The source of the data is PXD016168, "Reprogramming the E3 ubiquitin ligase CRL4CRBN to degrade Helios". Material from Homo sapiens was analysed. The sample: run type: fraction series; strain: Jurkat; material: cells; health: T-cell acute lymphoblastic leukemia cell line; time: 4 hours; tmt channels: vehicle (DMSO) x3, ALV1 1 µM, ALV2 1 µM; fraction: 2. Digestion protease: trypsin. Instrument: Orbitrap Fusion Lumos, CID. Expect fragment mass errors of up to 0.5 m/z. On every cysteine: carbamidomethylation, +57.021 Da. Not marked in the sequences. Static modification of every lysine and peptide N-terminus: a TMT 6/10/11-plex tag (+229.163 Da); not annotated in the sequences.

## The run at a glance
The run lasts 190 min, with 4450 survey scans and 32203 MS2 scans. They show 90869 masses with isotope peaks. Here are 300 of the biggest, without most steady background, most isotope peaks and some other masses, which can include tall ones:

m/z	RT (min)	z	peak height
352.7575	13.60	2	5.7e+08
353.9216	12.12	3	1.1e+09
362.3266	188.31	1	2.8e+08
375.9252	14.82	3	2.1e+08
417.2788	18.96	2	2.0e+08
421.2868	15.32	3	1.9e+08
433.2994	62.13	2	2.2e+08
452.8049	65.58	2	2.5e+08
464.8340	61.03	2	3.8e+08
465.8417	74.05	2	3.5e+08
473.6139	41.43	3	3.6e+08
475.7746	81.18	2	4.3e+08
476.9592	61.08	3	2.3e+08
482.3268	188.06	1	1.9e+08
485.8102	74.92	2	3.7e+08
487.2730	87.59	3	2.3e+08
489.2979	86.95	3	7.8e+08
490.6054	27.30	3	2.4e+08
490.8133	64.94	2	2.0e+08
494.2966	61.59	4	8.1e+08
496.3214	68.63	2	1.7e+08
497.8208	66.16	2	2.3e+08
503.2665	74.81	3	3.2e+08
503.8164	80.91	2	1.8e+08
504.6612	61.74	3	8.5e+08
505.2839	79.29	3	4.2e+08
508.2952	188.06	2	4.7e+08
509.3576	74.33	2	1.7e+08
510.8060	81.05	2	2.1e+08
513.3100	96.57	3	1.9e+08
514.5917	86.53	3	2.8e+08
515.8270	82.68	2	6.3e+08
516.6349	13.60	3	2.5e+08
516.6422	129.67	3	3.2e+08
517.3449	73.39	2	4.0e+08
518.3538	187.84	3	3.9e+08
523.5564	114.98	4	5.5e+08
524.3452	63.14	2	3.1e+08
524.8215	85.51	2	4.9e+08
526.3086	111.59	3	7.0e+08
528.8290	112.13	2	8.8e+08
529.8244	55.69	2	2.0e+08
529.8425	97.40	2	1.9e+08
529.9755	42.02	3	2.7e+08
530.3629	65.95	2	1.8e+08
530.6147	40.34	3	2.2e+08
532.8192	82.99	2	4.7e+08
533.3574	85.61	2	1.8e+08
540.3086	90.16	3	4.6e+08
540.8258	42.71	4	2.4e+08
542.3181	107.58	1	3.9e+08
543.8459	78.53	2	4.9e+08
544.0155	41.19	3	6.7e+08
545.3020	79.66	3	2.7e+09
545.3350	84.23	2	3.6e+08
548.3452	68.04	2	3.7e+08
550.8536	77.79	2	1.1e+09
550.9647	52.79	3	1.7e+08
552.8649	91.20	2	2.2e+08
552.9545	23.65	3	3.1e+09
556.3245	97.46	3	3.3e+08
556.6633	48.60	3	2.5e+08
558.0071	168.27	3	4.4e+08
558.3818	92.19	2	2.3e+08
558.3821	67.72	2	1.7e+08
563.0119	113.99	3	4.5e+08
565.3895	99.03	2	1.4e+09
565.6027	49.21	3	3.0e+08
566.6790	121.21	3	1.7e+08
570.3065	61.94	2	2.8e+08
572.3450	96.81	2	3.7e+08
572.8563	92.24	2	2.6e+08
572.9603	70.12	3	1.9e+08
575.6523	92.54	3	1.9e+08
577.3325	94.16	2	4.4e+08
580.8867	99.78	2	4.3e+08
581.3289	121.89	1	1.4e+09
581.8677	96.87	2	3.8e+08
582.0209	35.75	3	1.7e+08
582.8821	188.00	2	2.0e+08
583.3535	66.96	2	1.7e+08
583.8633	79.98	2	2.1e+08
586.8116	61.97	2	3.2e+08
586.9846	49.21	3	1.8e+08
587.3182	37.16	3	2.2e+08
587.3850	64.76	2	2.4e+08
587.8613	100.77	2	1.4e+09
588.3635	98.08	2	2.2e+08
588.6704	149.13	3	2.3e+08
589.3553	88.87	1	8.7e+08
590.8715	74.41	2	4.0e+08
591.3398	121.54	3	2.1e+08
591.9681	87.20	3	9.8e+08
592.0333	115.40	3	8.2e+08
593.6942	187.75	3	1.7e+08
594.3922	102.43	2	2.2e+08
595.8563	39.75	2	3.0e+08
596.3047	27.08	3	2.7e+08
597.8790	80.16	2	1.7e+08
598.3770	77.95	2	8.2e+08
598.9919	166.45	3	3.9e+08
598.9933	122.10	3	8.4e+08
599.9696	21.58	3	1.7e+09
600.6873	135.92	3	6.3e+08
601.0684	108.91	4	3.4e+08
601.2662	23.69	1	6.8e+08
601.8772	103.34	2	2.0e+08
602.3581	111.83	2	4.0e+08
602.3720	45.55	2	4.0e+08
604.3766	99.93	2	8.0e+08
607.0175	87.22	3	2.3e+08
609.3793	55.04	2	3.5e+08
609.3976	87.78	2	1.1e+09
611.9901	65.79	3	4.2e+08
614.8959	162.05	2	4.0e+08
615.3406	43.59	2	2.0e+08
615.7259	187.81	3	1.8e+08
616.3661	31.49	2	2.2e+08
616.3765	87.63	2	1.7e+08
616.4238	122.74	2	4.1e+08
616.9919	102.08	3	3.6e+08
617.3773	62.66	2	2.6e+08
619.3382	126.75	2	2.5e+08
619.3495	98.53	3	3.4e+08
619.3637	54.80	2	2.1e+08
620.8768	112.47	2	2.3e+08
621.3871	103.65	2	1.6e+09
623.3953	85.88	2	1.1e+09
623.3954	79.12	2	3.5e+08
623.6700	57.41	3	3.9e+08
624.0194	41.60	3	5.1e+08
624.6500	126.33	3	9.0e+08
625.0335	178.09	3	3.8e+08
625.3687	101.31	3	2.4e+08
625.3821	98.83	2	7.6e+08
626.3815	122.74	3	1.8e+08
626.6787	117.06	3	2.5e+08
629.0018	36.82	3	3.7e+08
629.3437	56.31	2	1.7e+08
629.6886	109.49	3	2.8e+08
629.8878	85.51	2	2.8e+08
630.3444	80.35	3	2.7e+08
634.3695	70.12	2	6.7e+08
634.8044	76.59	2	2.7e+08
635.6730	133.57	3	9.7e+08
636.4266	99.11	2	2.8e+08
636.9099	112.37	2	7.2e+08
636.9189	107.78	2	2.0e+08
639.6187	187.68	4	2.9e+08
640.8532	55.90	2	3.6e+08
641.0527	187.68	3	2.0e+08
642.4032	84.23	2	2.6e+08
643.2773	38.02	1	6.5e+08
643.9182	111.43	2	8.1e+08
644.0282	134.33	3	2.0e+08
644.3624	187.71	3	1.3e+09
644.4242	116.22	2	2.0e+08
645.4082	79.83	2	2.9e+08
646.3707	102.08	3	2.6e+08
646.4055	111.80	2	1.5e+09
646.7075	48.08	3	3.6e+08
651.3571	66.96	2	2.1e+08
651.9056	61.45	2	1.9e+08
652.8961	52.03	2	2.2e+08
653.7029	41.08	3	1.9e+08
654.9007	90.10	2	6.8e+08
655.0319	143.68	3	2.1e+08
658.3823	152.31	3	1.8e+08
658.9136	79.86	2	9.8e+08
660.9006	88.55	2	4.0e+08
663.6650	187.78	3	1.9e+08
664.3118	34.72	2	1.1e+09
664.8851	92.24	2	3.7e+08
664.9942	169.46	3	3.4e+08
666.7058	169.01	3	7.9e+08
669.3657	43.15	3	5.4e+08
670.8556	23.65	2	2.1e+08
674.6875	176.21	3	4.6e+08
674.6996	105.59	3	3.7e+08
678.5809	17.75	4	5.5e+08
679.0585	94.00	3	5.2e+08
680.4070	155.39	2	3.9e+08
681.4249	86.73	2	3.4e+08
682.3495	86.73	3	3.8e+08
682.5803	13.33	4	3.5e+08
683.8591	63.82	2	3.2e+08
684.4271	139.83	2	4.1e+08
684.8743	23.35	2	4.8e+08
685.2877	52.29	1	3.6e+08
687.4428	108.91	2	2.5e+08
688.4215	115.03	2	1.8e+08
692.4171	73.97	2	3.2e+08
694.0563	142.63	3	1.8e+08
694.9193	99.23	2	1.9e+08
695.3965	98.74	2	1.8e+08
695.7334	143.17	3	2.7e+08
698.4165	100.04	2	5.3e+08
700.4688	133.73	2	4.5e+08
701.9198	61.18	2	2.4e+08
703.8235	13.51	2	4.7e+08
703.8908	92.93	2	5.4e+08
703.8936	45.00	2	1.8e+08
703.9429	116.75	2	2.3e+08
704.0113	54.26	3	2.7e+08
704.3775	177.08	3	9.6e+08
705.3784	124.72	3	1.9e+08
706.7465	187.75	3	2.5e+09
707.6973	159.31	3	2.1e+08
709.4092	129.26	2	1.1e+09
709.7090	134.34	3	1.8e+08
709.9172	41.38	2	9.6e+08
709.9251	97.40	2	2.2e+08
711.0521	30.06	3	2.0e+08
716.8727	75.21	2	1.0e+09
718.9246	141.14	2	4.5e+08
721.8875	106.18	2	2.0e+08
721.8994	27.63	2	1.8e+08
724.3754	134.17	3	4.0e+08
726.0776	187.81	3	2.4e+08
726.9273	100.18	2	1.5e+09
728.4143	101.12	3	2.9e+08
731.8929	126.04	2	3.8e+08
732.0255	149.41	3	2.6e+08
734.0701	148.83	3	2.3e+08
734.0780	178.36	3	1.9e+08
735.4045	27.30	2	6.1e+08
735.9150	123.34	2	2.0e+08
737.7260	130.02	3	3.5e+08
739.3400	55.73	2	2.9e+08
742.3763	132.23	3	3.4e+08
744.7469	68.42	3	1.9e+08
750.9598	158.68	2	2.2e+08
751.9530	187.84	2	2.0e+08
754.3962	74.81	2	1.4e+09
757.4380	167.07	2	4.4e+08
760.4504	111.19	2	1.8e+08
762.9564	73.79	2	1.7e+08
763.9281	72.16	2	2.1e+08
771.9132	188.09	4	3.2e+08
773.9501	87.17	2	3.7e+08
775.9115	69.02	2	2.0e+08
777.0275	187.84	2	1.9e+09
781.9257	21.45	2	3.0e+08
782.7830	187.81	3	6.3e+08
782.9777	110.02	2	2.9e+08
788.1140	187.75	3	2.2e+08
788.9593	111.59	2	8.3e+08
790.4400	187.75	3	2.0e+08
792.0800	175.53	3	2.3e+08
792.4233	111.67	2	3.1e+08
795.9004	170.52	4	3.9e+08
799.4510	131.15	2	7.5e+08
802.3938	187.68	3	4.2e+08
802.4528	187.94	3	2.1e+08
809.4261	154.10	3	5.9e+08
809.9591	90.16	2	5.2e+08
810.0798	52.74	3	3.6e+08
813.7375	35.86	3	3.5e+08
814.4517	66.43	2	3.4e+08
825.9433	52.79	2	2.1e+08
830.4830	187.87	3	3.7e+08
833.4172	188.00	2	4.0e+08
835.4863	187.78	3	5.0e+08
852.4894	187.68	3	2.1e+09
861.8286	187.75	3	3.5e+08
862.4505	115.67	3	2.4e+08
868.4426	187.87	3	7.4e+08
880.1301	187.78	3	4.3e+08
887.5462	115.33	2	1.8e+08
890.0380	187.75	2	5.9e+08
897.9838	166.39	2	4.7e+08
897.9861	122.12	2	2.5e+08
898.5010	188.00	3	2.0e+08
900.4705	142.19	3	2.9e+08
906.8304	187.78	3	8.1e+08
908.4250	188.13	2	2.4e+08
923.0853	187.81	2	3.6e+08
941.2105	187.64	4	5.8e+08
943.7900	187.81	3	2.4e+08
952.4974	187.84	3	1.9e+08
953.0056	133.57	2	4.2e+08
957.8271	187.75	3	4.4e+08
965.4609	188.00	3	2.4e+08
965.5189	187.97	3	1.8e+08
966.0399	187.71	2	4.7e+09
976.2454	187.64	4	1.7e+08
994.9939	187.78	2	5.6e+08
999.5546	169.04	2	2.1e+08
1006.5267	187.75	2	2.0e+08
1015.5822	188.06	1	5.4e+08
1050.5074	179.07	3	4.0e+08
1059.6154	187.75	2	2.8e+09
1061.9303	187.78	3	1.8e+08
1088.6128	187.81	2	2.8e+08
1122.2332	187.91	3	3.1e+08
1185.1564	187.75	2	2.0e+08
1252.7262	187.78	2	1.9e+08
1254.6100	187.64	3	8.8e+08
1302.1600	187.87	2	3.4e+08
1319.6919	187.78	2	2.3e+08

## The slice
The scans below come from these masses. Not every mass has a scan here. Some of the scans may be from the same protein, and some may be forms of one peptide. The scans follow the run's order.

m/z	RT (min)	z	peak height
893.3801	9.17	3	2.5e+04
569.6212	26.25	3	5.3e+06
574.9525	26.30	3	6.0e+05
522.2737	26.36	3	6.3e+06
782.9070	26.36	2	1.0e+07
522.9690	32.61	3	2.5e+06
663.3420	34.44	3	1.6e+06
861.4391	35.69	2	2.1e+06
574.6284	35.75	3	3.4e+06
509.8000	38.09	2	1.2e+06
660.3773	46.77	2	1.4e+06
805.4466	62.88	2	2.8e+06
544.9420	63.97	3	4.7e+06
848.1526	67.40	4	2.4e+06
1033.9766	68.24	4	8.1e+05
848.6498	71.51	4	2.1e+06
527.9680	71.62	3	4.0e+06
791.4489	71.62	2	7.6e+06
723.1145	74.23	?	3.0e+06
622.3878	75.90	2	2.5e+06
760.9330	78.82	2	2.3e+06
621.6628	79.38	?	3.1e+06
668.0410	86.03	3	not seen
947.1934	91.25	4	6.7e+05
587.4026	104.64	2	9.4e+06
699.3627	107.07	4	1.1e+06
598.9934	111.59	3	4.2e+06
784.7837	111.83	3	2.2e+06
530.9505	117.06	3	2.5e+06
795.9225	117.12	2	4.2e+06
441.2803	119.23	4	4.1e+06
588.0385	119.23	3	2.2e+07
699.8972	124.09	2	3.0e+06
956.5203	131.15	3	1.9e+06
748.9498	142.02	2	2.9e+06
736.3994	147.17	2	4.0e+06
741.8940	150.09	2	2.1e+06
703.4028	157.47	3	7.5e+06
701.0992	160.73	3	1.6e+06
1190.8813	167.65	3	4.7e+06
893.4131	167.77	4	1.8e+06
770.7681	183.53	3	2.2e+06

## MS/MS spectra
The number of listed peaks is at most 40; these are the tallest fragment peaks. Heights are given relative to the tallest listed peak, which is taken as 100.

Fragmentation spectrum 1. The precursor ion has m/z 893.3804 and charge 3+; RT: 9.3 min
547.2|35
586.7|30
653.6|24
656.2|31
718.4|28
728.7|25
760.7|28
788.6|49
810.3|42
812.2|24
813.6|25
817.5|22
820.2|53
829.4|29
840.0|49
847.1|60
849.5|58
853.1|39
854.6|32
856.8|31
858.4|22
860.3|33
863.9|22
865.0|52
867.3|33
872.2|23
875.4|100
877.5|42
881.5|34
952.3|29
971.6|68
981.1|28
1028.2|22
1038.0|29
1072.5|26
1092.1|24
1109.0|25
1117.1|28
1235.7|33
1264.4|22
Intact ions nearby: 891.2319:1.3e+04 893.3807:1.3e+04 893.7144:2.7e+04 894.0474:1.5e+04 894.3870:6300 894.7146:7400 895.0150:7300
Fragment annotation: no ion series assigned
Sequences that fit: unassigned

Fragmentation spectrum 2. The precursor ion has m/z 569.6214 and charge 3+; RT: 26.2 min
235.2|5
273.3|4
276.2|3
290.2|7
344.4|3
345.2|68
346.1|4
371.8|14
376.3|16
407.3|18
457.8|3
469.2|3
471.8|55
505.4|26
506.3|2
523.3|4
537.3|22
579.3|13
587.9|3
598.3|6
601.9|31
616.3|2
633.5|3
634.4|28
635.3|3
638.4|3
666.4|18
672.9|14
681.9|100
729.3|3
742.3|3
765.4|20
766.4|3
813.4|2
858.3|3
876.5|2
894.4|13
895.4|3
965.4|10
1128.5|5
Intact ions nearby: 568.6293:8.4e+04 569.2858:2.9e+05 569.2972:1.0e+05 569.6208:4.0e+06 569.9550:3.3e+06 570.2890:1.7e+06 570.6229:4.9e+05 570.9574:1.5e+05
Fragment annotation: 290.2: b3 2+ | 345.2: b1 | 371.8: b4 2+ | 376.3: y1 | 407.3: b5 2+ | 471.8: b6 2+ | 505.4: y2 | 506.3: y2 isotope | 537.3: b7 2+ | 579.3: b3 | 601.9: b8 2+ | 616.3: y3-H2O | 633.5: y8 2+ | 634.4: y3 | 635.3: y3 isotope | 666.4: b9 2+ | 672.9: y9-H2O 2+ | 681.9: y9 2+ | 742.3: b4 | 765.4: y4 | 766.4: y4 isotope | 813.4: b5 | 876.5: y5-H2O | 894.4: y5 | 895.4: y5 isotope | 965.4: y6 | 1128.5: y7
Sequences that fit:
- DPHYAEMEEK - 0.99
From: Chromodomain-helicase-DNA-binding protein 3 (CHD3, Q12873)

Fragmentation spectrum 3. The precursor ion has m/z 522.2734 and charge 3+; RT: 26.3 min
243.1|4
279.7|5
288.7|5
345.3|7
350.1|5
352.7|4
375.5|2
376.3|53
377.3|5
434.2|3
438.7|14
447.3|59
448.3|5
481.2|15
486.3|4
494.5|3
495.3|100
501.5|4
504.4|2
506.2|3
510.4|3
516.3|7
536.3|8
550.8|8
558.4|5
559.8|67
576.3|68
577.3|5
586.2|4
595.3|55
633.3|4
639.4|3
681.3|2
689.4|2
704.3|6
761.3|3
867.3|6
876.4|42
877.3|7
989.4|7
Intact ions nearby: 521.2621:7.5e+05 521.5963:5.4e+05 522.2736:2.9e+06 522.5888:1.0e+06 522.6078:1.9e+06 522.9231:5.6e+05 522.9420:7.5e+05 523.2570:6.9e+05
Fragment annotation: 288.7: y3 2+ | 345.3: y4 2+ | 376.3: y1 | 377.3: y1 isotope | 438.7: b6 2+ | 447.3: y2 | 448.3: y2 isotope | 495.3: b7 2+ | 550.8: b8-H2O 2+ | 558.4: y3-H2O | 559.8: b8 2+ | 576.3: y3 | 577.3: y3 isotope | 595.3: b9 2+ | 633.3: b3 | 689.4: y4 | 704.3: b4 | 761.3: b5 | 876.4: b6 | 877.3: b6 isotope | 989.4: b7
Sequences that fit:
- CNEAGDIEAK - 0.99
From: Protein FRG1 (FRG1, Q14331)

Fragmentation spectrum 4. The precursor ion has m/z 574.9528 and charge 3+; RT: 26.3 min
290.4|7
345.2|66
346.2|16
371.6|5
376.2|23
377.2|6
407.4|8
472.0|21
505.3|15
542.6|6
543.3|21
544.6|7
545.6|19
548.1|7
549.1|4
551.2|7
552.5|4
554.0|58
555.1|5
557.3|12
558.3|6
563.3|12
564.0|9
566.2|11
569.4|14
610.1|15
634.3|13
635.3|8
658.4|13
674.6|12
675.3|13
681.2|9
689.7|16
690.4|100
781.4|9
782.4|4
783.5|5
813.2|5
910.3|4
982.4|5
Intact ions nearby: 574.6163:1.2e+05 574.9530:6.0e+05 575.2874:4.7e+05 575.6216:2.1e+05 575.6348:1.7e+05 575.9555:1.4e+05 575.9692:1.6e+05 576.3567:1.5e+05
Compared with scan 2, this peptide measures about 15.99 Da heavier. Shared peaks include scan 2's b1, b3 2+, b4 2+, b5 2+, b6 2+, y1, y2 and y3. Shifted by that mass, divided by the ion's charge: that scan's b7 2+ to 545.6, b8 2+ to 610.1, b9 2+ to 674.6, y4 to 781.4, y5 to 910.3.
Fragment annotation: 290.4: b3 2+ | 345.2: b1 | 371.6: b4 2+ | 376.2: y1 | 377.2: y1 isotope | 407.4: b5 2+ | 472.0: b6 2+ | 505.3: y2 | 545.6: b7 2+ | 564.0: y7-H2O 2+ | 610.1: b8 2+ | 634.3: y3 | 674.6: b9 2+ | 689.7: y9 2+ | 781.4: y4 | 782.4: y4 isotope | 910.3: y5
Sequences that fit:
- DPHYAEM[Oxidation]EEK - 0.99
From: Chromodomain-helicase-DNA-binding protein 3 (CHD3, Q12873)

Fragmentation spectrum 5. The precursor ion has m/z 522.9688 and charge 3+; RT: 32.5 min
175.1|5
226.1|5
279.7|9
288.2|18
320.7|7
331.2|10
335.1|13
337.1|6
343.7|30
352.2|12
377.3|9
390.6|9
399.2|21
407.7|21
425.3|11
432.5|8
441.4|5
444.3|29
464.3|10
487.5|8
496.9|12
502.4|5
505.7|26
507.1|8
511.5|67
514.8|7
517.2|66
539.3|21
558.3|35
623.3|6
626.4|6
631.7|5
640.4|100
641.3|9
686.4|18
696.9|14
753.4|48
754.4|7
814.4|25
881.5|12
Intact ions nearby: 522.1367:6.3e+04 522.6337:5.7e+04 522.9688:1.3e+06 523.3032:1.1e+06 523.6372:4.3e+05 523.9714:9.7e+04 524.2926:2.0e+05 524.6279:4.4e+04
Fragment annotation: 175.1: y1 | 279.7: b3 2+ | 288.2: y2 | 320.7: y5 2+ | 331.2: b1 | 377.3: y6 2+ | 407.7: b5 2+ | 425.3: y3 | 441.4: y7 2+ | 444.3: b2 | 464.3: b6 2+ | 505.7: y8 2+ or b7-H2O 2+ | 514.8: b7 2+ | 517.2: parent-H2O 3+ | 539.3: y4 | 558.3: b3 | 623.3: y5-NH3 | 640.4: y5 or b9 2+ | 686.4: b4 | 696.9: b10 2+ | 753.4: y6 | 754.4: y6 isotope | 814.4: b5 | 881.5: y7
Sequences that fit:
- TLNQQLTNHIR - 0.99
From: Dynamin-2 (DNM2, P50570)

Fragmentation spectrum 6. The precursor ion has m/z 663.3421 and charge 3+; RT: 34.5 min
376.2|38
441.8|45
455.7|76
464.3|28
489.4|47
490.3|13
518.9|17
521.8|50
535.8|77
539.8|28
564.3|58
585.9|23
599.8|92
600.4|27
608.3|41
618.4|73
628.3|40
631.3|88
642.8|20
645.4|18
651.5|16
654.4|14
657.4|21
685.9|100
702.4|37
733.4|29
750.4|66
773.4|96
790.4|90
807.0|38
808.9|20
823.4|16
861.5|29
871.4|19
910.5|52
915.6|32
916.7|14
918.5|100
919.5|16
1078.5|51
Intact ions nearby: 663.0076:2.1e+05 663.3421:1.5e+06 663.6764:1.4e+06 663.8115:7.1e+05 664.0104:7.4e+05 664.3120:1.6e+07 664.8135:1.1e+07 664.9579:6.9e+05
Fragment annotation: 376.2: y1 | 455.7: b6 2+ | 489.4: y2 | 490.3: y2 isotope | 535.8: b7 2+ | 539.8: y8 2+ | 564.3: b8 2+ | 599.8: b9 2+ | 608.3: y9 2+ | 618.4: y3 | 628.3: b10 2+ | 657.4: parent-H2O 3+ | 685.9: b11 2+ | 702.4: b4 | 733.4: y4 | 750.4: b12 2+ | 773.4: b5 | 790.4: y5 | 807.0: b13 2+ | 823.4: y13 2+ | 861.5: y6 | 910.5: b6 | 918.5: y7 | 919.5: y7 isotope | 1078.5: y8
Sequences that fit:
- ICAQAHCGAGDELK - 0.99
From: Erythroid differentiation-related factor 1 (EDRF1, Q3B7T1)

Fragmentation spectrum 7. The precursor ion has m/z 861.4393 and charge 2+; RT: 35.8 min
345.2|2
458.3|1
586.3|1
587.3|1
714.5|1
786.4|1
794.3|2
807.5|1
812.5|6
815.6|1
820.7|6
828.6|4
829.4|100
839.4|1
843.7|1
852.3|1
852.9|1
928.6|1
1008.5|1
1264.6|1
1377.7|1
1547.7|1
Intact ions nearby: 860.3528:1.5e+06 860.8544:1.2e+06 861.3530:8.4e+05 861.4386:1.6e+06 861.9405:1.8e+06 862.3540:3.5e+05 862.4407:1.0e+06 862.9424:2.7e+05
Fragment annotation: 345.2: b1 | 458.3: b2 | 586.3: b3 | 714.5: b4 | 928.6: b6
Sequences that fit:
- DIQQTLTQNM[Oxidation]ER - 0.90
From: Exportin-5 (XPO5, Q9HAV4)

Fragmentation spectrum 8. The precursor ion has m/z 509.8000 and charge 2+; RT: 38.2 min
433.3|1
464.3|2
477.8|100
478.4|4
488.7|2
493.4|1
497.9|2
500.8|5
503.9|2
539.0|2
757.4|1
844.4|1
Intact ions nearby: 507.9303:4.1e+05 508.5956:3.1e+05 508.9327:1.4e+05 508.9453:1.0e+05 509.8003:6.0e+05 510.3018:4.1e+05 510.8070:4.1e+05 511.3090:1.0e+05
Fragment annotation: 500.8: parent-H2O 2+
Sequences that fit:
- LMADALR - 0.60
From: Inositol-trisphosphate 3-kinase A (ITPKA, P23677), if the peptide is right

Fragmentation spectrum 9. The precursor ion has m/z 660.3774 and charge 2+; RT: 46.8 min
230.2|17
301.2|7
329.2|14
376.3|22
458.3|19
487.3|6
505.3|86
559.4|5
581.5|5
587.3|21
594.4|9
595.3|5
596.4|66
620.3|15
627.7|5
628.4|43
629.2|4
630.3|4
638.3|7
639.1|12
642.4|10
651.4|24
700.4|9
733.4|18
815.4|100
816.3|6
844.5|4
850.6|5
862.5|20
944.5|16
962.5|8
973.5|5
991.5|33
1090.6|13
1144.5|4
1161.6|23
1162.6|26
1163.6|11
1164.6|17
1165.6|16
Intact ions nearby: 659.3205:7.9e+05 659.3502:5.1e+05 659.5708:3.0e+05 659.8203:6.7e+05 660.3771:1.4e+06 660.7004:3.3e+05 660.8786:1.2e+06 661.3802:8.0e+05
Fragment annotation: 301.2: a1 | 329.2: b1 | 376.3: y1 | 458.3: b2 | 487.3: y2-H2O | 505.3: y2 | 559.4: a3 | 587.3: b3 | 620.3: y3 | 651.4: parent-H2O 2+ | 700.4: b4 | 733.4: y4 | 815.4: b5 | 816.3: b5 isotope | 844.5: y5-H2O | 862.5: y5 | 944.5: b6 | 973.5: y6-H2O | 991.5: y6
Sequences that fit:
- VEELDEK - 0.99
From: Neuralized-like protein 4 (NEURL4, Q96JN8)

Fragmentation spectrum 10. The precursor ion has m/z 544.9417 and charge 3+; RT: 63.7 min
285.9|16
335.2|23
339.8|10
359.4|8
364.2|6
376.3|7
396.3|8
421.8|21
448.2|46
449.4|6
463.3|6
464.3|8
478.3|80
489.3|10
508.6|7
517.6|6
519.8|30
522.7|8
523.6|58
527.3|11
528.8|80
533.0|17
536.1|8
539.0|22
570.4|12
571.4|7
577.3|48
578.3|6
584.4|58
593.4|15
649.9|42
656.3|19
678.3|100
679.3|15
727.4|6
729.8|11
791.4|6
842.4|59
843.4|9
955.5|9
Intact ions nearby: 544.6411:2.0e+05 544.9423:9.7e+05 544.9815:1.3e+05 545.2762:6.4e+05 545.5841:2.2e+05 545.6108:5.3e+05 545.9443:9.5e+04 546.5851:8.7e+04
Fragment annotation: 335.2: y2 | 339.8: y5 2+ | 359.4: b1 | 364.2: b5 2+ | 396.3: y6 2+ | 421.8: b6 2+ | 448.2: y3 | 449.4: y3 isotope | 478.3: b7 2+ | 489.3: y8 2+ | 519.8: b8-H2O 2+ | 527.3: b3 | 528.8: b8 2+ | 539.0: parent-H2O 3+ | 577.3: y4 | 578.3: y4 isotope | 584.4: b9-H2O 2+ | 593.4: b9 2+ | 649.9: b10 2+ | 656.3: b4 | 678.3: y5 | 679.3: y5 isotope | 727.4: b5 | 729.8: b11 2+ | 791.4: y6 | 842.4: b6 | 843.4: b6 isotope | 955.5: b7
Sequences that fit:
- EPAEADITELCR - 0.99
From: Biogenesis of lysosome-related organelles complex 1 subunit 2 (BLOC1S2, Q6QNY1)

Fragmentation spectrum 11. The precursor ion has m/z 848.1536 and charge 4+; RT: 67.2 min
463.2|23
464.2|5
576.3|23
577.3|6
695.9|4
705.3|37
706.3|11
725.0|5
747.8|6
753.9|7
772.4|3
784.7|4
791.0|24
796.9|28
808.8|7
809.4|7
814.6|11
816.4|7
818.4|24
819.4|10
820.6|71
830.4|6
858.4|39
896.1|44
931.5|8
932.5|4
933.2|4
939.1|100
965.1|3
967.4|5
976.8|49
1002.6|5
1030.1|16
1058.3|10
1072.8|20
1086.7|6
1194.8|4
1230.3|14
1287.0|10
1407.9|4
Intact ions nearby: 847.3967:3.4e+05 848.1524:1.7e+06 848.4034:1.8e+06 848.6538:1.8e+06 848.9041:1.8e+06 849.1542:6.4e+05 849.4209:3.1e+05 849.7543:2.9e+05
Fragment annotation: 463.2: y3 | 464.2: y3 isotope | 576.3: y4 | 577.3: y4 isotope | 695.9: b11 2+ | 705.3: y5 | 706.3: y5 isotope | 796.9: b22 3+ | 818.4: y6 | 819.4: y6 isotope | 820.6: b23 3+ | 858.4: b24 3+ | 896.1: b25 3+ | 931.5: y7 | 932.5: y7 isotope | 939.1: b26 3+ | 965.1: b17 2+ | 976.8: b27 3+ | 1002.6: y8 | 1030.1: b28 3+ | 1058.3: b19 2+ | 1072.8: b29 3+ | 1086.7: b20 2+ | 1194.8: b22 2+ | 1230.3: b23 2+ | 1287.0: b24 2+ | 1407.9: b26 2+
Sequences that fit:
- SHAELEGNGEHPEAPGSGEGSEALLEICQR - 0.99
From: DNA polymerase subunit gamma-2 (POLG2, Q9UHN1)

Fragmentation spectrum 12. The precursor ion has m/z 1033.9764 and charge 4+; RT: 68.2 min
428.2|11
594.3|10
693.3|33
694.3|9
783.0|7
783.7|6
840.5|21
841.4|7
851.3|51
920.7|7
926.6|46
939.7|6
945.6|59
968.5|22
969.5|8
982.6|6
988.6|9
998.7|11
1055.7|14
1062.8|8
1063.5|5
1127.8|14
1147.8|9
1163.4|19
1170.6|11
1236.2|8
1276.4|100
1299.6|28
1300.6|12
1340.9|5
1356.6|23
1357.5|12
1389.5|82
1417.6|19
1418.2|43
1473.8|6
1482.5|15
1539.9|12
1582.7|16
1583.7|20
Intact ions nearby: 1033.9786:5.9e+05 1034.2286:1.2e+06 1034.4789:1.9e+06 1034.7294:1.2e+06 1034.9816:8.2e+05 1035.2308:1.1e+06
Fragment annotation: 428.2: y4 | 594.3: b4 | 693.3: b5 | 694.3: b5 isotope | 783.7: y16 2+ | 840.5: b6 | 841.4: b6 isotope | 851.3: y25 3+ | 926.6: y27 3+ | 945.6: y28 3+ | 968.5: b7 | 969.5: b7 isotope | 988.6: y29 3+ | 998.7: y20 2+ | 1055.7: b8 or y31 3+ | 1062.8: y21 2+ | 1127.8: y22 2+ | 1147.8: y33 3+ | 1163.4: y23 2+ | 1170.6: b9 | 1236.2: b34 3+ | 1276.4: y25 2+ | 1299.6: b10 | 1300.6: b10 isotope | 1340.9: y26 2+ | 1356.6: b11 or b24 2+ | 1389.5: y27 2+ | 1417.6: y28 2+ | 1482.5: y29 2+ | 1539.9: y30 2+ | 1582.7: b13 | 1583.7: y31 2+
Sequences that fit:
- GGSYVFQSDEGPEPEAEESDLDSGSVHSASGRPDGPVR - 0.90
From: Chromodomain-helicase-DNA-binding protein 3 (CHD3, Q12873)

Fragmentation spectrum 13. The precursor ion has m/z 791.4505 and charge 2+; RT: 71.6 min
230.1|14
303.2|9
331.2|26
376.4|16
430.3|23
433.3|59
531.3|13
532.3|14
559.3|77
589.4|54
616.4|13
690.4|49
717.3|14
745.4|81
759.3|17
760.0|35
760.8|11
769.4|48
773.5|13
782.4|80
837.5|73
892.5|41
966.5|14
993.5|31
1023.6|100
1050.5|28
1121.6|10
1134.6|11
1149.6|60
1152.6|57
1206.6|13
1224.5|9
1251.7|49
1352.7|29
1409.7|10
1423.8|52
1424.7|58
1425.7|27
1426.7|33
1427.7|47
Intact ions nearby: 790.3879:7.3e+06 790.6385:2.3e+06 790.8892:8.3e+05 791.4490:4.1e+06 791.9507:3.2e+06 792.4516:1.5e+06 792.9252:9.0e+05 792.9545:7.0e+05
Fragment annotation: 303.2: a1 | 331.2: b1 | 376.4: y1 | 430.3: b2 | 433.3: y2 | 531.3: a3 | 532.3: y3 | 559.3: b3 | 589.4: y4 | 616.4: b4 | 690.4: y5 | 745.4: b5 | 782.4: parent-H2O 2+ | 837.5: y6 | 892.5: b6 | 966.5: y7 | 993.5: b7 | 1023.6: y8 | 1050.5: b8 | 1121.6: a9 | 1134.6: y9-H2O | 1149.6: b9 | 1152.6: y9 | 1206.6: b10 | 1251.7: y10
Sequences that fit:
- TVEGEFTGVGK - 0.99
From: 28S rRNA (uridine-N(3))-methyltransferase (SPOUT1, Q5T280)

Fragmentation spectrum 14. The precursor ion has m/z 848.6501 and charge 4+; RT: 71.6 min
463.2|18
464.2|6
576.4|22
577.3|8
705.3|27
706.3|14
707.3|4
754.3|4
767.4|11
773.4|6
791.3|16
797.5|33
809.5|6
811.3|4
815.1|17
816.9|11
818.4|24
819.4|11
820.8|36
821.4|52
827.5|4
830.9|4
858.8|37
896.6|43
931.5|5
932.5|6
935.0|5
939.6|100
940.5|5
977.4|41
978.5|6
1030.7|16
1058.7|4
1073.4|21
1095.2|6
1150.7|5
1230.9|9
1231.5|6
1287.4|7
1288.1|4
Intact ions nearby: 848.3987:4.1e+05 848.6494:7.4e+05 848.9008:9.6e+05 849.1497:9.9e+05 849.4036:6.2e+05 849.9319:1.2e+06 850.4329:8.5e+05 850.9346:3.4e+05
Fragment annotation: 463.2: y3 | 464.2: y3 isotope | 576.4: y4 | 577.3: y4 isotope | 705.3: y5 | 706.3: y5 isotope | 767.4: b5 | 797.5: b22 3+ | 809.5: b13 2+ | 818.4: y6 | 819.4: y6 isotope | 820.8: b23 3+ | 858.8: b24 3+ | 896.6: b6 | 931.5: y7 | 1058.7: b19 2+ | 1230.9: b23 2+ | 1287.4: b24 2+
Sequences that fit:
- SHAELEGN[Deamidated]GEHPEAPGSGEGSEALLEICQR as its M+1 isotope - 0.90
From: DNA polymerase subunit gamma-2 (POLG2, Q9UHN1)

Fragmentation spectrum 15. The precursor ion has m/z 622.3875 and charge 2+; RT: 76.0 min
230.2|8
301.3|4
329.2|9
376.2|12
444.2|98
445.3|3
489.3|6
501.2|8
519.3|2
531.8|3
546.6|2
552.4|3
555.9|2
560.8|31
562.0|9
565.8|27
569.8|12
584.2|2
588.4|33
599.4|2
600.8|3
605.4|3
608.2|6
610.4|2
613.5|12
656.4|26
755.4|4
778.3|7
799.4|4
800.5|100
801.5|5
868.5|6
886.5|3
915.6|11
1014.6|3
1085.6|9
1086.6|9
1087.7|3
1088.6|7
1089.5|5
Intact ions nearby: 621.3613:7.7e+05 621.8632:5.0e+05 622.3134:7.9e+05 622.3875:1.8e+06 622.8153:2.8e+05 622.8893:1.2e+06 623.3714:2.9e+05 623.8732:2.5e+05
Fragment annotation: 301.3: a1 | 329.2: b1 | 376.2: y1 | 444.2: b2 | 445.3: b2 isotope | 489.3: y2 | 588.4: y3 | 613.5: parent-H2O 2+ | 656.4: b4 | 755.4: b5 | 800.5: y5 | 801.5: y5 isotope | 868.5: b6 | 915.6: y6
Sequences that fit:
- VDPDVLK - 0.98
From: Protein BTG3 (BTG3, Q14201)

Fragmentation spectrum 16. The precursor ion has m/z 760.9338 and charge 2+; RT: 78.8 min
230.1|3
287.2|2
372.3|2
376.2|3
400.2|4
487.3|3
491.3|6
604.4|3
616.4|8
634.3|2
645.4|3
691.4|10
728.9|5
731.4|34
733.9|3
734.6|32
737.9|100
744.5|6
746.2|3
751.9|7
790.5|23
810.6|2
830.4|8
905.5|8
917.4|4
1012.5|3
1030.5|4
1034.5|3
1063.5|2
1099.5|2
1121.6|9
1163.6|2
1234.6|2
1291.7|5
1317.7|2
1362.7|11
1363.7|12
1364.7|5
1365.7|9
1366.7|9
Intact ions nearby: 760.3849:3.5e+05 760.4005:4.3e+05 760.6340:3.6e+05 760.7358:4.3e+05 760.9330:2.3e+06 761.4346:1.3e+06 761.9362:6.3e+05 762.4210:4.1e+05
Fragment annotation: 287.2: b1 | 372.3: a2 | 376.2: y1 | 400.2: b2 | 487.3: b3 | 491.3: y2 | 604.4: y3 | 616.4: b4 | 691.4: y4 | 731.4: b5 | 751.9: parent-H2O 2+ | 790.5: y5 | 830.4: b6 | 905.5: y6 | 917.4: b7 | 1012.5: b8-H2O | 1030.5: b8 | 1034.5: y7 | 1121.6: y8 | 1234.6: y9
Sequences that fit:
- GLSEDVSIS[Formyl]K - 0.90
From: 116 kDa U5 small nuclear ribonucleoprotein component (EFTUD2, Q15029)

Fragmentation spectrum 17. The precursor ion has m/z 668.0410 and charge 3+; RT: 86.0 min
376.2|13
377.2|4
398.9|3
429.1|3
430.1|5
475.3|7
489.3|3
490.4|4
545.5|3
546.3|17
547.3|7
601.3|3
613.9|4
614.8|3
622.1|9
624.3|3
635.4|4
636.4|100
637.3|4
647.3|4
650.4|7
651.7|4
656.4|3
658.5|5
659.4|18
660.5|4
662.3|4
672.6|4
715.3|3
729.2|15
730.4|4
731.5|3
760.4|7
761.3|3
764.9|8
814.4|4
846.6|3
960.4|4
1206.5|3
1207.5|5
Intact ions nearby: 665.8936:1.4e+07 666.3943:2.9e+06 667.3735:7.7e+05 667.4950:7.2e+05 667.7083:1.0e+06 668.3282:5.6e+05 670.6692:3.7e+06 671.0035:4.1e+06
Fragment annotation: no ion series assigned
Sequences that fit: no peptide assigned

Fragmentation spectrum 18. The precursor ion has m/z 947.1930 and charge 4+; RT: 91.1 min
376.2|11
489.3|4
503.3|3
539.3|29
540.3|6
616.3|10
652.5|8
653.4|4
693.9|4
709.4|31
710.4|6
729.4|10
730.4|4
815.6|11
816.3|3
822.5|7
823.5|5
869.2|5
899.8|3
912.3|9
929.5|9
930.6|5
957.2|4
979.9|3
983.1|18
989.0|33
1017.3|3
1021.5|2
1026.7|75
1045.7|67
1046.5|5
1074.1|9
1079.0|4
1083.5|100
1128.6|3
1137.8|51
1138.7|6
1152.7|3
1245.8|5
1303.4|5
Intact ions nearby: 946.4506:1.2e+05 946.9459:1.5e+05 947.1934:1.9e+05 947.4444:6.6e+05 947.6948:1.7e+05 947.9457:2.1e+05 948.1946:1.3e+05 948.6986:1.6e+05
Fragment annotation: 376.2: y1 | 539.3: y2 | 540.3: y2 isotope | 652.5: y3 | 653.4: y3 isotope | 693.9: b12 2+ | 709.4: y4 | 710.4: y4 isotope | 815.6: b14 2+ or y11 2+ | 822.5: y5 | 823.5: y5 isotope | 912.3: b23 3+ | 983.1: b25-H2O 3+ or b25-NH3 3+ | 989.0: b25 3+ | 1026.7: b26 3+ | 1045.7: b27 3+ | 1083.5: b28 3+ | 1137.8: b29 3+ | 1245.8: b21 2+
Sequences that fit:
- SSTHGEAAAETDSRPADEDM[Oxidation]WDETELGLYK - 0.99
From: E3 ubiquitin-protein ligase UHRF1 (UHRF1, Q96T88)

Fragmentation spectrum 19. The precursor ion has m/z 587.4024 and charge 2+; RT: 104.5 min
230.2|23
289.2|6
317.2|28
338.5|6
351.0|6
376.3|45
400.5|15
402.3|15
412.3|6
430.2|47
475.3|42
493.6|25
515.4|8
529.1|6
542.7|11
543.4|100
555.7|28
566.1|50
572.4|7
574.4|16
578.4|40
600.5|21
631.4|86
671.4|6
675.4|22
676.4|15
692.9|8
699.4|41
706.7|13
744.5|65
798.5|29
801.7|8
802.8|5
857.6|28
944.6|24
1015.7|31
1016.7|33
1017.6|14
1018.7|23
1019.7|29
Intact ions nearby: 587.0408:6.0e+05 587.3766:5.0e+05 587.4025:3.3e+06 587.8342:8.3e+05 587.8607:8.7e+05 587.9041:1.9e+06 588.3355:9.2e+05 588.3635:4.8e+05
Fragment annotation: 289.2: a1 | 317.2: b1 | 376.3: y1 | 402.3: a2 | 412.3: b2-H2O | 430.2: b2 | 475.3: y2 | 515.4: a3 | 543.4: b3 | 572.4: a4 | 574.4: y3 | 578.4: parent-H2O 2+ | 600.5: b4 | 631.4: y4 | 671.4: a5 | 699.4: b5 | 744.5: y5 | 798.5: b6 | 857.6: y6
Sequences that fit:
- SILGVVK - 0.99
From: Exportin-5 (XPO5, Q9HAV4)

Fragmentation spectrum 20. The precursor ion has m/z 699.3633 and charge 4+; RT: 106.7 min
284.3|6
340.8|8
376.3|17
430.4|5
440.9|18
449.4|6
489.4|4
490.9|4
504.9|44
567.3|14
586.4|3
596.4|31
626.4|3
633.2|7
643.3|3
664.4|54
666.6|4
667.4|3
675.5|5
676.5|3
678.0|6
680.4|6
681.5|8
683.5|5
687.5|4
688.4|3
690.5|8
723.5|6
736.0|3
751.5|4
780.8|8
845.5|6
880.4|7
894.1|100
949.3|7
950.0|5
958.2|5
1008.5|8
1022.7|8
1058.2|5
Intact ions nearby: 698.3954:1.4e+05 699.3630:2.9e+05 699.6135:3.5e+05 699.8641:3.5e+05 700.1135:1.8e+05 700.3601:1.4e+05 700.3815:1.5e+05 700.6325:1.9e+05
Fragment annotation: 284.3: b3 2+ | 340.8: b4 2+ | 376.3: y1 or b5 2+ | 430.4: b2 | 440.9: b6 2+ | 489.4: y2 | 504.9: b7 2+ | 567.3: b3 | 596.4: y13 3+ | 626.4: y3 | 643.3: y9 2+ | 675.5: b10 2+ | 680.4: b4 | 751.5: b5 | 780.8: y11 2+ | 845.5: y12 2+ | 880.4: b6 | 894.1: y13 2+ | 958.2: y14 2+ | 1008.5: b7 | 1022.7: y15 2+
Sequences that fit:
- SIHLAEQPEDCTMQLADHIK - 0.99
From: Dynactin subunit 1 (DCTN1, Q14203)

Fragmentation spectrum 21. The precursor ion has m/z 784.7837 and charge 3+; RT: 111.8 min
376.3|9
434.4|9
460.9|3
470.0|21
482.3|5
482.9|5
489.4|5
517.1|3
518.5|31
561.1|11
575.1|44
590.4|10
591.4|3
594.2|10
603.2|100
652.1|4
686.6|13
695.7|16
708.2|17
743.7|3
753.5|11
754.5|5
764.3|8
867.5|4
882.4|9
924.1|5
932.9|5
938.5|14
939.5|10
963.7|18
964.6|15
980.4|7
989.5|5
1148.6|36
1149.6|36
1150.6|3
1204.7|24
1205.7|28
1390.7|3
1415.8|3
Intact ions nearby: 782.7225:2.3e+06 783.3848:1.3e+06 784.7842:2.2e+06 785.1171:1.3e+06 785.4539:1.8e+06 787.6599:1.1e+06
Fragment annotation: 376.3: y1 | 434.4: b6 2+ | 470.0: b7 2+ | 482.3: y6 2+ | 489.4: y2 | 518.5: b8 2+ | 575.1: b9 2+ | 590.4: y3 | 591.4: y3 isotope | 603.2: y9 2+ | 652.1: b11 2+ | 686.6: b12-H2O 2+ | 695.7: b12 2+ | 708.2: y11 2+ | 753.5: y4 | 754.5: y4 isotope | 867.5: b6 | 882.4: b15 2+ | 938.5: b7 | 939.5: b7 isotope | 963.7: y6 | 1148.6: b9 | 1204.7: y9
Sequences that fit:
- GHVTQDAPIPGSPLYTIK - 0.99
From: 116 kDa U5 small nuclear ribonucleoprotein component (EFTUD2, Q15029)

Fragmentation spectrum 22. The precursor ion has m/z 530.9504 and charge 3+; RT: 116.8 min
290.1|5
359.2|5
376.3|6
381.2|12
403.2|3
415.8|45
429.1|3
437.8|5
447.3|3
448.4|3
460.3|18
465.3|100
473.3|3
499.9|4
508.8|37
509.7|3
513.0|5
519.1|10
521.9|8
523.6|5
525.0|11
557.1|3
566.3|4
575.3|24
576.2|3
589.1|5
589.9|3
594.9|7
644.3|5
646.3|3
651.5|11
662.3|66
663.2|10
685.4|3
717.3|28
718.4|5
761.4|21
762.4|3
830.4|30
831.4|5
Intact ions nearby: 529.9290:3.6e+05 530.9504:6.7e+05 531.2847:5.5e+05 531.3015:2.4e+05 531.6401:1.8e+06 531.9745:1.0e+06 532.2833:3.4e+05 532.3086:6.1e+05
Fragment annotation: 290.1: y2 | 359.2: b1 | 381.2: y7 2+ | 403.2: y3 | 415.8: b6 2+ | 437.8: y8 2+ | 460.3: y4 | 465.3: b7 2+ | 473.3: y9 2+ | 508.8: b8 2+ | 525.0: parent-H2O 3+ | 566.3: b9 2+ | 575.3: y5 | 576.2: y5 isotope | 594.9: b10 2+ | 644.3: y6-H2O | 646.3: b4 | 651.5: b11 2+ | 662.3: y6 | 663.2: y6 isotope | 717.3: b5 | 718.4: b5 isotope | 761.4: y7 | 762.4: y7 isotope | 830.4: b6 | 831.4: b6 isotope
Sequences that fit:
- EMVGALVSDGLDR - 0.99
From: Chromodomain-helicase-DNA-binding protein 3 (CHD3, Q12873)

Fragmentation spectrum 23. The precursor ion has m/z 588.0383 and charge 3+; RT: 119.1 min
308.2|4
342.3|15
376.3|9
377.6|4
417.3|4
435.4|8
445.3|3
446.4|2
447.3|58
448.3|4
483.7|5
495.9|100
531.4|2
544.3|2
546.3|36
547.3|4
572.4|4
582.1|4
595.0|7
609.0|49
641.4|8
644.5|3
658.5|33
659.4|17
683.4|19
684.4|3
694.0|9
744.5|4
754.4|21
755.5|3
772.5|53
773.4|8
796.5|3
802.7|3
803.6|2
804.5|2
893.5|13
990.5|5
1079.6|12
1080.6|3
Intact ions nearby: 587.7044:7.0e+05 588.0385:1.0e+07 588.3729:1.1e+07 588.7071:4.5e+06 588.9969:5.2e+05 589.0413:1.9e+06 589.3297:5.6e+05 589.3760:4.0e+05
Fragment annotation: 342.3: y4 2+ | 376.3: y1 | 435.4: b7 2+ | 447.3: y2 | 448.3: y2 isotope | 483.7: b8 2+ | 495.9: y7 2+ | 531.4: b9-H2O 2+ | 546.3: y3 | 547.3: y3 isotope | 572.4: b4 | 609.0: b10 2+ | 641.4: b5-H2O | 658.5: b11 2+ | 683.4: y4 | 684.4: y4 isotope | 694.0: b12 2+ | 754.4: b6-H2O | 755.5: b6-H2O isotope | 772.5: b6 | 773.4: b6 isotope | 796.5: y5 | 893.5: y6 | 990.5: y7 | 1079.6: b9 | 1080.6: b9 isotope
Sequences that fit:
- ASLASLPPLHVAK - 0.99
From: Dynactin subunit 1 (DCTN1, Q14203)

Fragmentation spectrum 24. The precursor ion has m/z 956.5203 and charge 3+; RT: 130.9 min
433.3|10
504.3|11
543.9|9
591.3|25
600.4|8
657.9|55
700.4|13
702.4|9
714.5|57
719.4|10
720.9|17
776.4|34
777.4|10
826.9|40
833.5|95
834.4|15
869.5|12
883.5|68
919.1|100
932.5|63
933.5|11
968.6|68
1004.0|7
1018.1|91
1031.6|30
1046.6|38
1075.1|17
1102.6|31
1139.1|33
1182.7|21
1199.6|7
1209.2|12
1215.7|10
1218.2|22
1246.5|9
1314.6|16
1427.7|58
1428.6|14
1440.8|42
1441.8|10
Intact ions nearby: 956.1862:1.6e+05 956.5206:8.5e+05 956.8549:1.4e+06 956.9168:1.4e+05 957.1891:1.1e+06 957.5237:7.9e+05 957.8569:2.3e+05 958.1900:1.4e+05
Fragment annotation: 433.3: y2 | 504.3: y3 | 543.9: b8 2+ | 591.3: y4 | 600.4: b9 2+ | 657.9: b10 2+ | 702.4: b5 | 714.5: b11 2+ | 719.4: y5 | 720.9: y13 2+ | 776.4: y6 | 826.9: b13 2+ | 833.5: y7 | 834.4: y7 isotope | 883.5: b14 2+ | 919.1: b15 2+ | 932.5: y8 | 933.5: y8 isotope | 968.6: b16 2+ | 1018.1: b17 2+ | 1031.6: y9 | 1046.6: b18 2+ | 1075.1: b19 2+ | 1102.6: y10 | 1139.1: b20 2+ | 1182.7: b21 2+ | 1199.6: b9 | 1209.2: b22-H2O 2+ | 1215.7: y11 | 1218.2: b22 2+ | 1246.5: b23 2+ | 1314.6: b10 | 1427.7: b11 | 1428.6: b11 isotope | 1440.8: y13 | 1441.8: y13 isotope
Sequences that fit:
- SSIGQSCHLDLPQIAVVGGQSAGK - 0.99
From: Dynamin-2 (DNM2, P50570)

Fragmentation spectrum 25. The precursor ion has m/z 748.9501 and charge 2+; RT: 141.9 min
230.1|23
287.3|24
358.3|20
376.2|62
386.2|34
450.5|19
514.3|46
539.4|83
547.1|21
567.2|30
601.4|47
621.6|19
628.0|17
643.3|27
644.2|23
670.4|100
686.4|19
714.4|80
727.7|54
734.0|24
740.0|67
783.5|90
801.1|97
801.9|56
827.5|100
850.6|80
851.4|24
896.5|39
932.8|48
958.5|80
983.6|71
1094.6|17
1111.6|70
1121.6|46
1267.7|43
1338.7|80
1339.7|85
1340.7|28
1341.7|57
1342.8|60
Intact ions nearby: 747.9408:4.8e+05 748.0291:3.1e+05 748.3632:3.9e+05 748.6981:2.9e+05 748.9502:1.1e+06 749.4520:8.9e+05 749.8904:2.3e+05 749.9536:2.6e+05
Fragment annotation: 287.3: b1 | 358.3: a2 or y1-H2O | 376.2: y1 | 386.2: b2 | 514.3: b3 | 539.4: y2 | 601.4: b4 | 670.4: y3 | 686.4: a5 | 714.4: b5 | 740.0: parent-H2O 2+ | 783.5: y4 | 827.5: b6 | 896.5: y5 | 958.5: b7 | 983.6: y6 | 1094.6: y7-NH3 | 1111.6: y7 | 1121.6: b8
Sequences that fit:
- GVQSLLMYK - 0.99
From: DENN domain-containing protein 1C (DENND1C, Q8IV53)

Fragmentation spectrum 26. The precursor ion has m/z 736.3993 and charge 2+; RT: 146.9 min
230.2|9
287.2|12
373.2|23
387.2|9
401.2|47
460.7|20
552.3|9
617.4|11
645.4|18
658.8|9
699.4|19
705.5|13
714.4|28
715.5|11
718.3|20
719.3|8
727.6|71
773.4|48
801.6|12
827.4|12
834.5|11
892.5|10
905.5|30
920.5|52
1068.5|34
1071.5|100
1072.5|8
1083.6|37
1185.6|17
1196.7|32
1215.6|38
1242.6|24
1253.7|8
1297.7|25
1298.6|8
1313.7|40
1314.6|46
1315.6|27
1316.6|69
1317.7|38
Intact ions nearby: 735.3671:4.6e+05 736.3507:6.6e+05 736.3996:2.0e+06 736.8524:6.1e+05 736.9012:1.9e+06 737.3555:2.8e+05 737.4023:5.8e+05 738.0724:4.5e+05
Fragment annotation: 287.2: b1 | 373.2: a2 | 401.2: b2 | 552.3: y4 | 617.4: a4 | 645.4: b4 | 699.4: y5 | 727.6: parent-H2O 2+ | 773.4: b5 | 827.4: y6 | 892.5: a6 | 920.5: b6 | 1071.5: y8 | 1072.5: y8 isotope | 1083.6: b7 | 1185.6: y9 | 1196.7: b8 | 1297.7: b9 | 1298.6: b9 isotope
Sequences that fit:
- GNPFQFYLTR - 0.99
From: Tyrosyl-DNA phosphodiesterase 1 (TDP1, Q9NUW8)

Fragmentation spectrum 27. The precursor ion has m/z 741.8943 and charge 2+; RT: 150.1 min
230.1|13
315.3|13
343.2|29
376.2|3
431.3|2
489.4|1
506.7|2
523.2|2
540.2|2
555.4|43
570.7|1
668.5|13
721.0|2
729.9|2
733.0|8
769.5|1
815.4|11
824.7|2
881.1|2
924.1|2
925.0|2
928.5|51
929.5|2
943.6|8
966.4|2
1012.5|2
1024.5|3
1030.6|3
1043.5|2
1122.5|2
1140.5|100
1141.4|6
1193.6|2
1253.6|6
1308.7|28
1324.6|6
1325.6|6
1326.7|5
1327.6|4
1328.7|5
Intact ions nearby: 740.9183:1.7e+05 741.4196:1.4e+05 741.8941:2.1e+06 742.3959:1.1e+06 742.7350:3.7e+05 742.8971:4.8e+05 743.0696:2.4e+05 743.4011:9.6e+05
Fragment annotation: 315.3: a1 | 343.2: b1 | 540.2: y4 | 555.4: b3 | 668.5: b4 | 733.0: parent-H2O 2+ | 815.4: y6 | 928.5: y7 | 929.5: y7 isotope | 943.6: b6 | 1030.6: b7 | 1043.5: y8 | 1122.5: y9-H2O | 1140.5: y9 | 1141.4: y9 isotope | 1308.7: b9
Sequences that fit:
- LPDIFQSYDR - 0.99
From: Protein FAM91A1 (FAM91A1, Q658Y4) (or a close relative)

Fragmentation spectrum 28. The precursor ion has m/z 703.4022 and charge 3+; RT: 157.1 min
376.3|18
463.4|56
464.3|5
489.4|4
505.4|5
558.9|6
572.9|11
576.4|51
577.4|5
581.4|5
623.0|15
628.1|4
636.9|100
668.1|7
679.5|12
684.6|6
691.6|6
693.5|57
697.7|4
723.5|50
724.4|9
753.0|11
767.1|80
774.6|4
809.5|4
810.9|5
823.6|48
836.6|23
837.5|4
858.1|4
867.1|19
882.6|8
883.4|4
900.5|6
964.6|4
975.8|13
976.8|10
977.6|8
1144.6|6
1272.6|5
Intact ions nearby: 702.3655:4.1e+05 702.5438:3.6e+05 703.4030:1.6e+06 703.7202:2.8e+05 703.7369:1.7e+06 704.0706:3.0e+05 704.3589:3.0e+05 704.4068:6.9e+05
Fragment annotation: 376.3: y1 | 463.4: y2 | 464.3: y2 isotope | 572.9: b9 2+ | 576.4: y3 | 577.4: y3 isotope | 581.4: b3-NH3 | 636.9: b10 2+ | 668.1: y10-H2O 2+ | 693.5: b11 2+ | 723.5: y4 | 724.4: y4 isotope | 767.1: b12 2+ | 823.6: b13 2+ | 836.6: y5 | 837.5: y5 isotope | 858.1: b14-H2O 2+ | 867.1: b14 2+ | 900.5: b7 | 964.6: y6 | 1144.6: b9 | 1272.6: b10
Sequences that fit:
- DRPASGSPFQLFLSK - 0.99
From: E3 ubiquitin-protein ligase UHRF1 (UHRF1, Q96T88)

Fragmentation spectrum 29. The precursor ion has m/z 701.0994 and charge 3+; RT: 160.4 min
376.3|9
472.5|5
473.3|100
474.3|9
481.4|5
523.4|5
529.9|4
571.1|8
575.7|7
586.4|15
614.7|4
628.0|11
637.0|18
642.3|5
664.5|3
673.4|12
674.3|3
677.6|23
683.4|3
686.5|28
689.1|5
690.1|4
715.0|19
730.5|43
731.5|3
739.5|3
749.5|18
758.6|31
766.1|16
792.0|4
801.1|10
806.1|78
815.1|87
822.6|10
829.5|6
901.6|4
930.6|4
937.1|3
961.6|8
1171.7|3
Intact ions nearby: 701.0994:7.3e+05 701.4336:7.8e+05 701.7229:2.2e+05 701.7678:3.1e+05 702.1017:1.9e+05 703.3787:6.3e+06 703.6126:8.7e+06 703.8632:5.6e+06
Fragment annotation: 376.3: y1 | 473.3: y2 | 474.3: y2 isotope | 529.9: b7 2+ | 571.1: y9 2+ | 628.0: b9-H2O 2+ | 637.0: b9 2+ | 673.4: y4 | 674.3: y4 isotope | 677.6: b10-H2O 2+ | 686.5: b10 2+ | 715.0: b11 2+ | 730.5: y5 | 731.5: y5 isotope | 749.5: b12-H2O 2+ | 758.6: b12 2+ | 806.1: b13-H2O 2+ | 815.1: b13 2+ | 829.5: y6 | 930.6: y7 | 961.6: b6 | 1171.7: b8
Sequences that fit:
- RLDLAYPLTVGSIPK - 0.99
From: E3 ubiquitin-protein ligase DTX1 (DTX1, Q86Y01)

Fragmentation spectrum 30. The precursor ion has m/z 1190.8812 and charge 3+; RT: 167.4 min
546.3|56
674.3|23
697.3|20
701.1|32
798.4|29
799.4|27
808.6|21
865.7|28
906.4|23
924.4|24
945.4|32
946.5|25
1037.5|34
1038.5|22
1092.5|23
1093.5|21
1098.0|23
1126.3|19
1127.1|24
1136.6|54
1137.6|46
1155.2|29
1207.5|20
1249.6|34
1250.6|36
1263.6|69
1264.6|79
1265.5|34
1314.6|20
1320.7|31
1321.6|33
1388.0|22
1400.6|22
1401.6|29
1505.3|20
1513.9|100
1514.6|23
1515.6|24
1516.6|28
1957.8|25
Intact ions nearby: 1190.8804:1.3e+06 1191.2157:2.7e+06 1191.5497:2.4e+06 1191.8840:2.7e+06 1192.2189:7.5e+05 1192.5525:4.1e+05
Fragment annotation: 546.3: b3 | 674.3: b5 | 697.3: y7 | 701.1: y13 2+ | 798.4: y8 | 865.7: y16 2+ | 906.4: b7-H2O | 924.4: b7 | 945.4: y9 | 1037.5: b8 | 1038.5: b8 isotope | 1092.5: y10 | 1093.5: y10 isotope | 1126.3: y21 2+ | 1136.6: b9 | 1137.6: b9 isotope | 1249.6: b10 | 1263.6: y12 | 1320.7: b11 | 1400.6: y13 | 1515.6: y14 | 1516.6: y14 isotope
Sequences that fit:
- SNDGAYSLVLAGGYEDDVDHGNFFTYTGSGGR - 0.90
From: E3 ubiquitin-protein ligase UHRF1 (UHRF1, Q96T88)

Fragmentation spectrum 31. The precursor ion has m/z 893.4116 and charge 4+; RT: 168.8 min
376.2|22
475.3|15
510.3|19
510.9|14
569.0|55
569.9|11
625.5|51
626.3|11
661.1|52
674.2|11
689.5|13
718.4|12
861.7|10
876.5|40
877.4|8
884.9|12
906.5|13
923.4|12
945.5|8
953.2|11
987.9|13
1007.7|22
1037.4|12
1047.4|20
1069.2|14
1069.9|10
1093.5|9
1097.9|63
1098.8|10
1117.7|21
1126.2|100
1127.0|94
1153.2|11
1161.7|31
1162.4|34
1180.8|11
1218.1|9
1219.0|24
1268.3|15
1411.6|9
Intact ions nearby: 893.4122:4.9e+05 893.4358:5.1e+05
The same neutral mass as scan 30, in a different charge state. Recurring here: that scan's b5, b8, y9 and y21 2+.
Fragment annotation: 376.2: y4 | 569.0: b9 2+ | 625.5: b10 2+ | 661.1: b11 2+ | 674.2: b5 | 689.5: b12 2+ | 923.4: y17 2+ | 945.5: y9 | 987.9: y18 2+ | 1037.4: b8 | 1069.2: y19 2+ | 1097.9: y20 2+ | 1126.2: y21 2+ | 1161.7: y22 2+ | 1218.1: y23 2+
Sequences that fit:
- SNDGAYSLVLAGGYEDDVDHGNFFTYTGSGGR - 0.90
From: E3 ubiquitin-protein ligase UHRF1 (UHRF1, Q96T88)

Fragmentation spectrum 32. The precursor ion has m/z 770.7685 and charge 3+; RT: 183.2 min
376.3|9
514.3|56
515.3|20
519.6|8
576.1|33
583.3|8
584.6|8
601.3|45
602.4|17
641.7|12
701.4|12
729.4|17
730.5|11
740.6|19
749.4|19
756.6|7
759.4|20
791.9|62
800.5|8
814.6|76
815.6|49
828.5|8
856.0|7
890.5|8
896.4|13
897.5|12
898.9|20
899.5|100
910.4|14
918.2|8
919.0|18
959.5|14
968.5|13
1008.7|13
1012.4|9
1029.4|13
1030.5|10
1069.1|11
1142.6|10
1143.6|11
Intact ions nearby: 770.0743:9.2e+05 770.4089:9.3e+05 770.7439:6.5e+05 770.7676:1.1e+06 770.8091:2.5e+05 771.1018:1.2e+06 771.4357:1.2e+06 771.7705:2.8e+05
Fragment annotation: 514.3: y4 | 515.3: y4 isotope | 576.1: b10-H2O 2+ | 583.3: y5-H2O | 601.3: y5 | 602.4: y5 isotope | 641.7: b11 2+ | 701.4: b5 | 729.4: y6 | 791.9: b14 2+ | 800.5: y7 | 814.6: b6 | 815.6: b6 isotope | 856.0: b15 2+ | 896.4: y8-H2O | 898.9: b16 2+ | 968.5: b8 | 1012.4: y9-NH3 or b18 2+ | 1029.4: y9 | 1030.5: y9 isotope | 1142.6: y10
Sequences that fit:
- TLSVALPGSILDNAQSPELR - 0.99
From: 28S rRNA (uridine-N(3))-methyltransferase (SPOUT1, Q5T280)

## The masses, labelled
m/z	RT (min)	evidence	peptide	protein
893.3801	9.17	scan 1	unknown	-
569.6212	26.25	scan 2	DPHYAEMEEK	CHD3
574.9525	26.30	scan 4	DPHYAEM[Oxidation]EEK	CHD3
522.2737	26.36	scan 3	CNEAGDIEAK	FRG1
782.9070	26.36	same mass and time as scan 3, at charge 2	CNEAGDIEAK	FRG1
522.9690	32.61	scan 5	TLNQQLTNHIR	DNM2
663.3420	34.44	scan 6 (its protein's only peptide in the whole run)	ICAQAHCGAGDELK	EDRF1 (rests on one peptide)
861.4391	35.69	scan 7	DIQQTLTQNM[Oxidation]ER	XPO5
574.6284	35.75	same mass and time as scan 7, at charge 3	DIQQTLTQNM[Oxidation]ER	XPO5
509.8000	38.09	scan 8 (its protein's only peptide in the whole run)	LMADALR (uncertain)	ITPKA, if the peptide is right (rests on one peptide)
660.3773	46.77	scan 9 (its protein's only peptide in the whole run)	VEELDEK	NEURL4 (rests on one peptide)
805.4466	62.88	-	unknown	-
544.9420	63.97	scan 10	EPAEADITELCR	BLOC1S2
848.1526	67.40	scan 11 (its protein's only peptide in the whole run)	SHAELEGNGEHPEAPGSGEGSEALLEICQR	POLG2 (rests on one peptide)
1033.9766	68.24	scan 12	GGSYVFQSDEGPEPEAEESDLDSGSVHSASGRPDGPVR	CHD3
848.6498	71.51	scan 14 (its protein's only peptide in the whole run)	SHAELEGN[Deamidated]GEHPEAPGSGEGSEALLEICQR as its M+1 isotope	POLG2 (rests on one peptide)
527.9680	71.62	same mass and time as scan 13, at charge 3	TVEGEFTGVGK	SPOUT1
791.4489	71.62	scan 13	TVEGEFTGVGK	SPOUT1
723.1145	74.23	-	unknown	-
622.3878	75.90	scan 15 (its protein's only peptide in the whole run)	VDPDVLK	BTG3 (rests on one peptide)
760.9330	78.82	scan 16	GLSEDVSIS[Formyl]K	EFTUD2
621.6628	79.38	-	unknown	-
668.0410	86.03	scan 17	unknown	-
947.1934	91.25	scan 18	SSTHGEAAAETDSRPADEDM[Oxidation]WDETELGLYK	UHRF1
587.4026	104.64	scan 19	SILGVVK	XPO5
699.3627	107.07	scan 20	SIHLAEQPEDCTMQLADHIK	DCTN1
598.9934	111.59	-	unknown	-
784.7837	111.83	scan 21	GHVTQDAPIPGSPLYTIK	EFTUD2
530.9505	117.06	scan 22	EMVGALVSDGLDR	CHD3
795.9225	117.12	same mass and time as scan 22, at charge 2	EMVGALVSDGLDR	CHD3
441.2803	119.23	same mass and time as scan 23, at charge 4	ASLASLPPLHVAK	DCTN1
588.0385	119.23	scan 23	ASLASLPPLHVAK	DCTN1
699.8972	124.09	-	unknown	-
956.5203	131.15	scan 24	SSIGQSCHLDLPQIAVVGGQSAGK	DNM2
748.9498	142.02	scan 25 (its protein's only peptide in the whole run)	GVQSLLMYK	DENND1C (rests on one peptide)
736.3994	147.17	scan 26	GNPFQFYLTR	TDP1
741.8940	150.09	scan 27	LPDIFQSYDR	FAM91A1 (or a close relative)
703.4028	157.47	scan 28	DRPASGSPFQLFLSK	UHRF1
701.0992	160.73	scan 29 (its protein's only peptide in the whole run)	RLDLAYPLTVGSIPK	DTX1 (rests on one peptide)
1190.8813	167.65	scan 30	SNDGAYSLVLAGGYEDDVDHGNFFTYTGSGGR	UHRF1
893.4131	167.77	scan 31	SNDGAYSLVLAGGYEDDVDHGNFFTYTGSGGR	UHRF1
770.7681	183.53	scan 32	TLSVALPGSILDNAQSPELR	SPOUT1

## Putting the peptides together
- Scans 2, 4, 12 and 22: 3 peptides of Chromodomain-helicase-DNA-binding protein 3 (CHD3, Q12873). These scans cover residues 306-343, 611-620 and 1975-1987 of its 2000 residues.
- Scans 5 and 24: 2 peptides of Dynamin-2 (DNM2, P50570). These scans cover residues 21-44 and 280-290 of its 870 residues.
- Scans 7 and 19: 2 peptides of Exportin-5 (XPO5, Q9HAV4). These scans cover residues 177-188 and 727-733 of its 1204 residues.
- Scans 13 and 32: 2 peptides of 28S rRNA (uridine-N(3))-methyltransferase (SPOUT1, Q5T280). These scans cover residues 74-93 and 124-134 of its 376 residues.
- Scans 16 and 21: 2 peptides of 116 kDa U5 small nuclear ribonucleoprotein component (EFTUD2, Q15029). These scans cover residues 855-872 and 942-951 of its 972 residues.
- Scans 18, 28, 30 and 31: 3 peptides of E3 ubiquitin-protein ligase UHRF1 (UHRF1, Q96T88). These scans cover residues 107-136, 453-484 and 703-717 of its 793 residues.
- Scans 20 and 23: 2 peptides of Dynactin subunit 1 (DCTN1, Q14203). These scans cover residues 732-751 and 1121-1133 of its 1278 residues.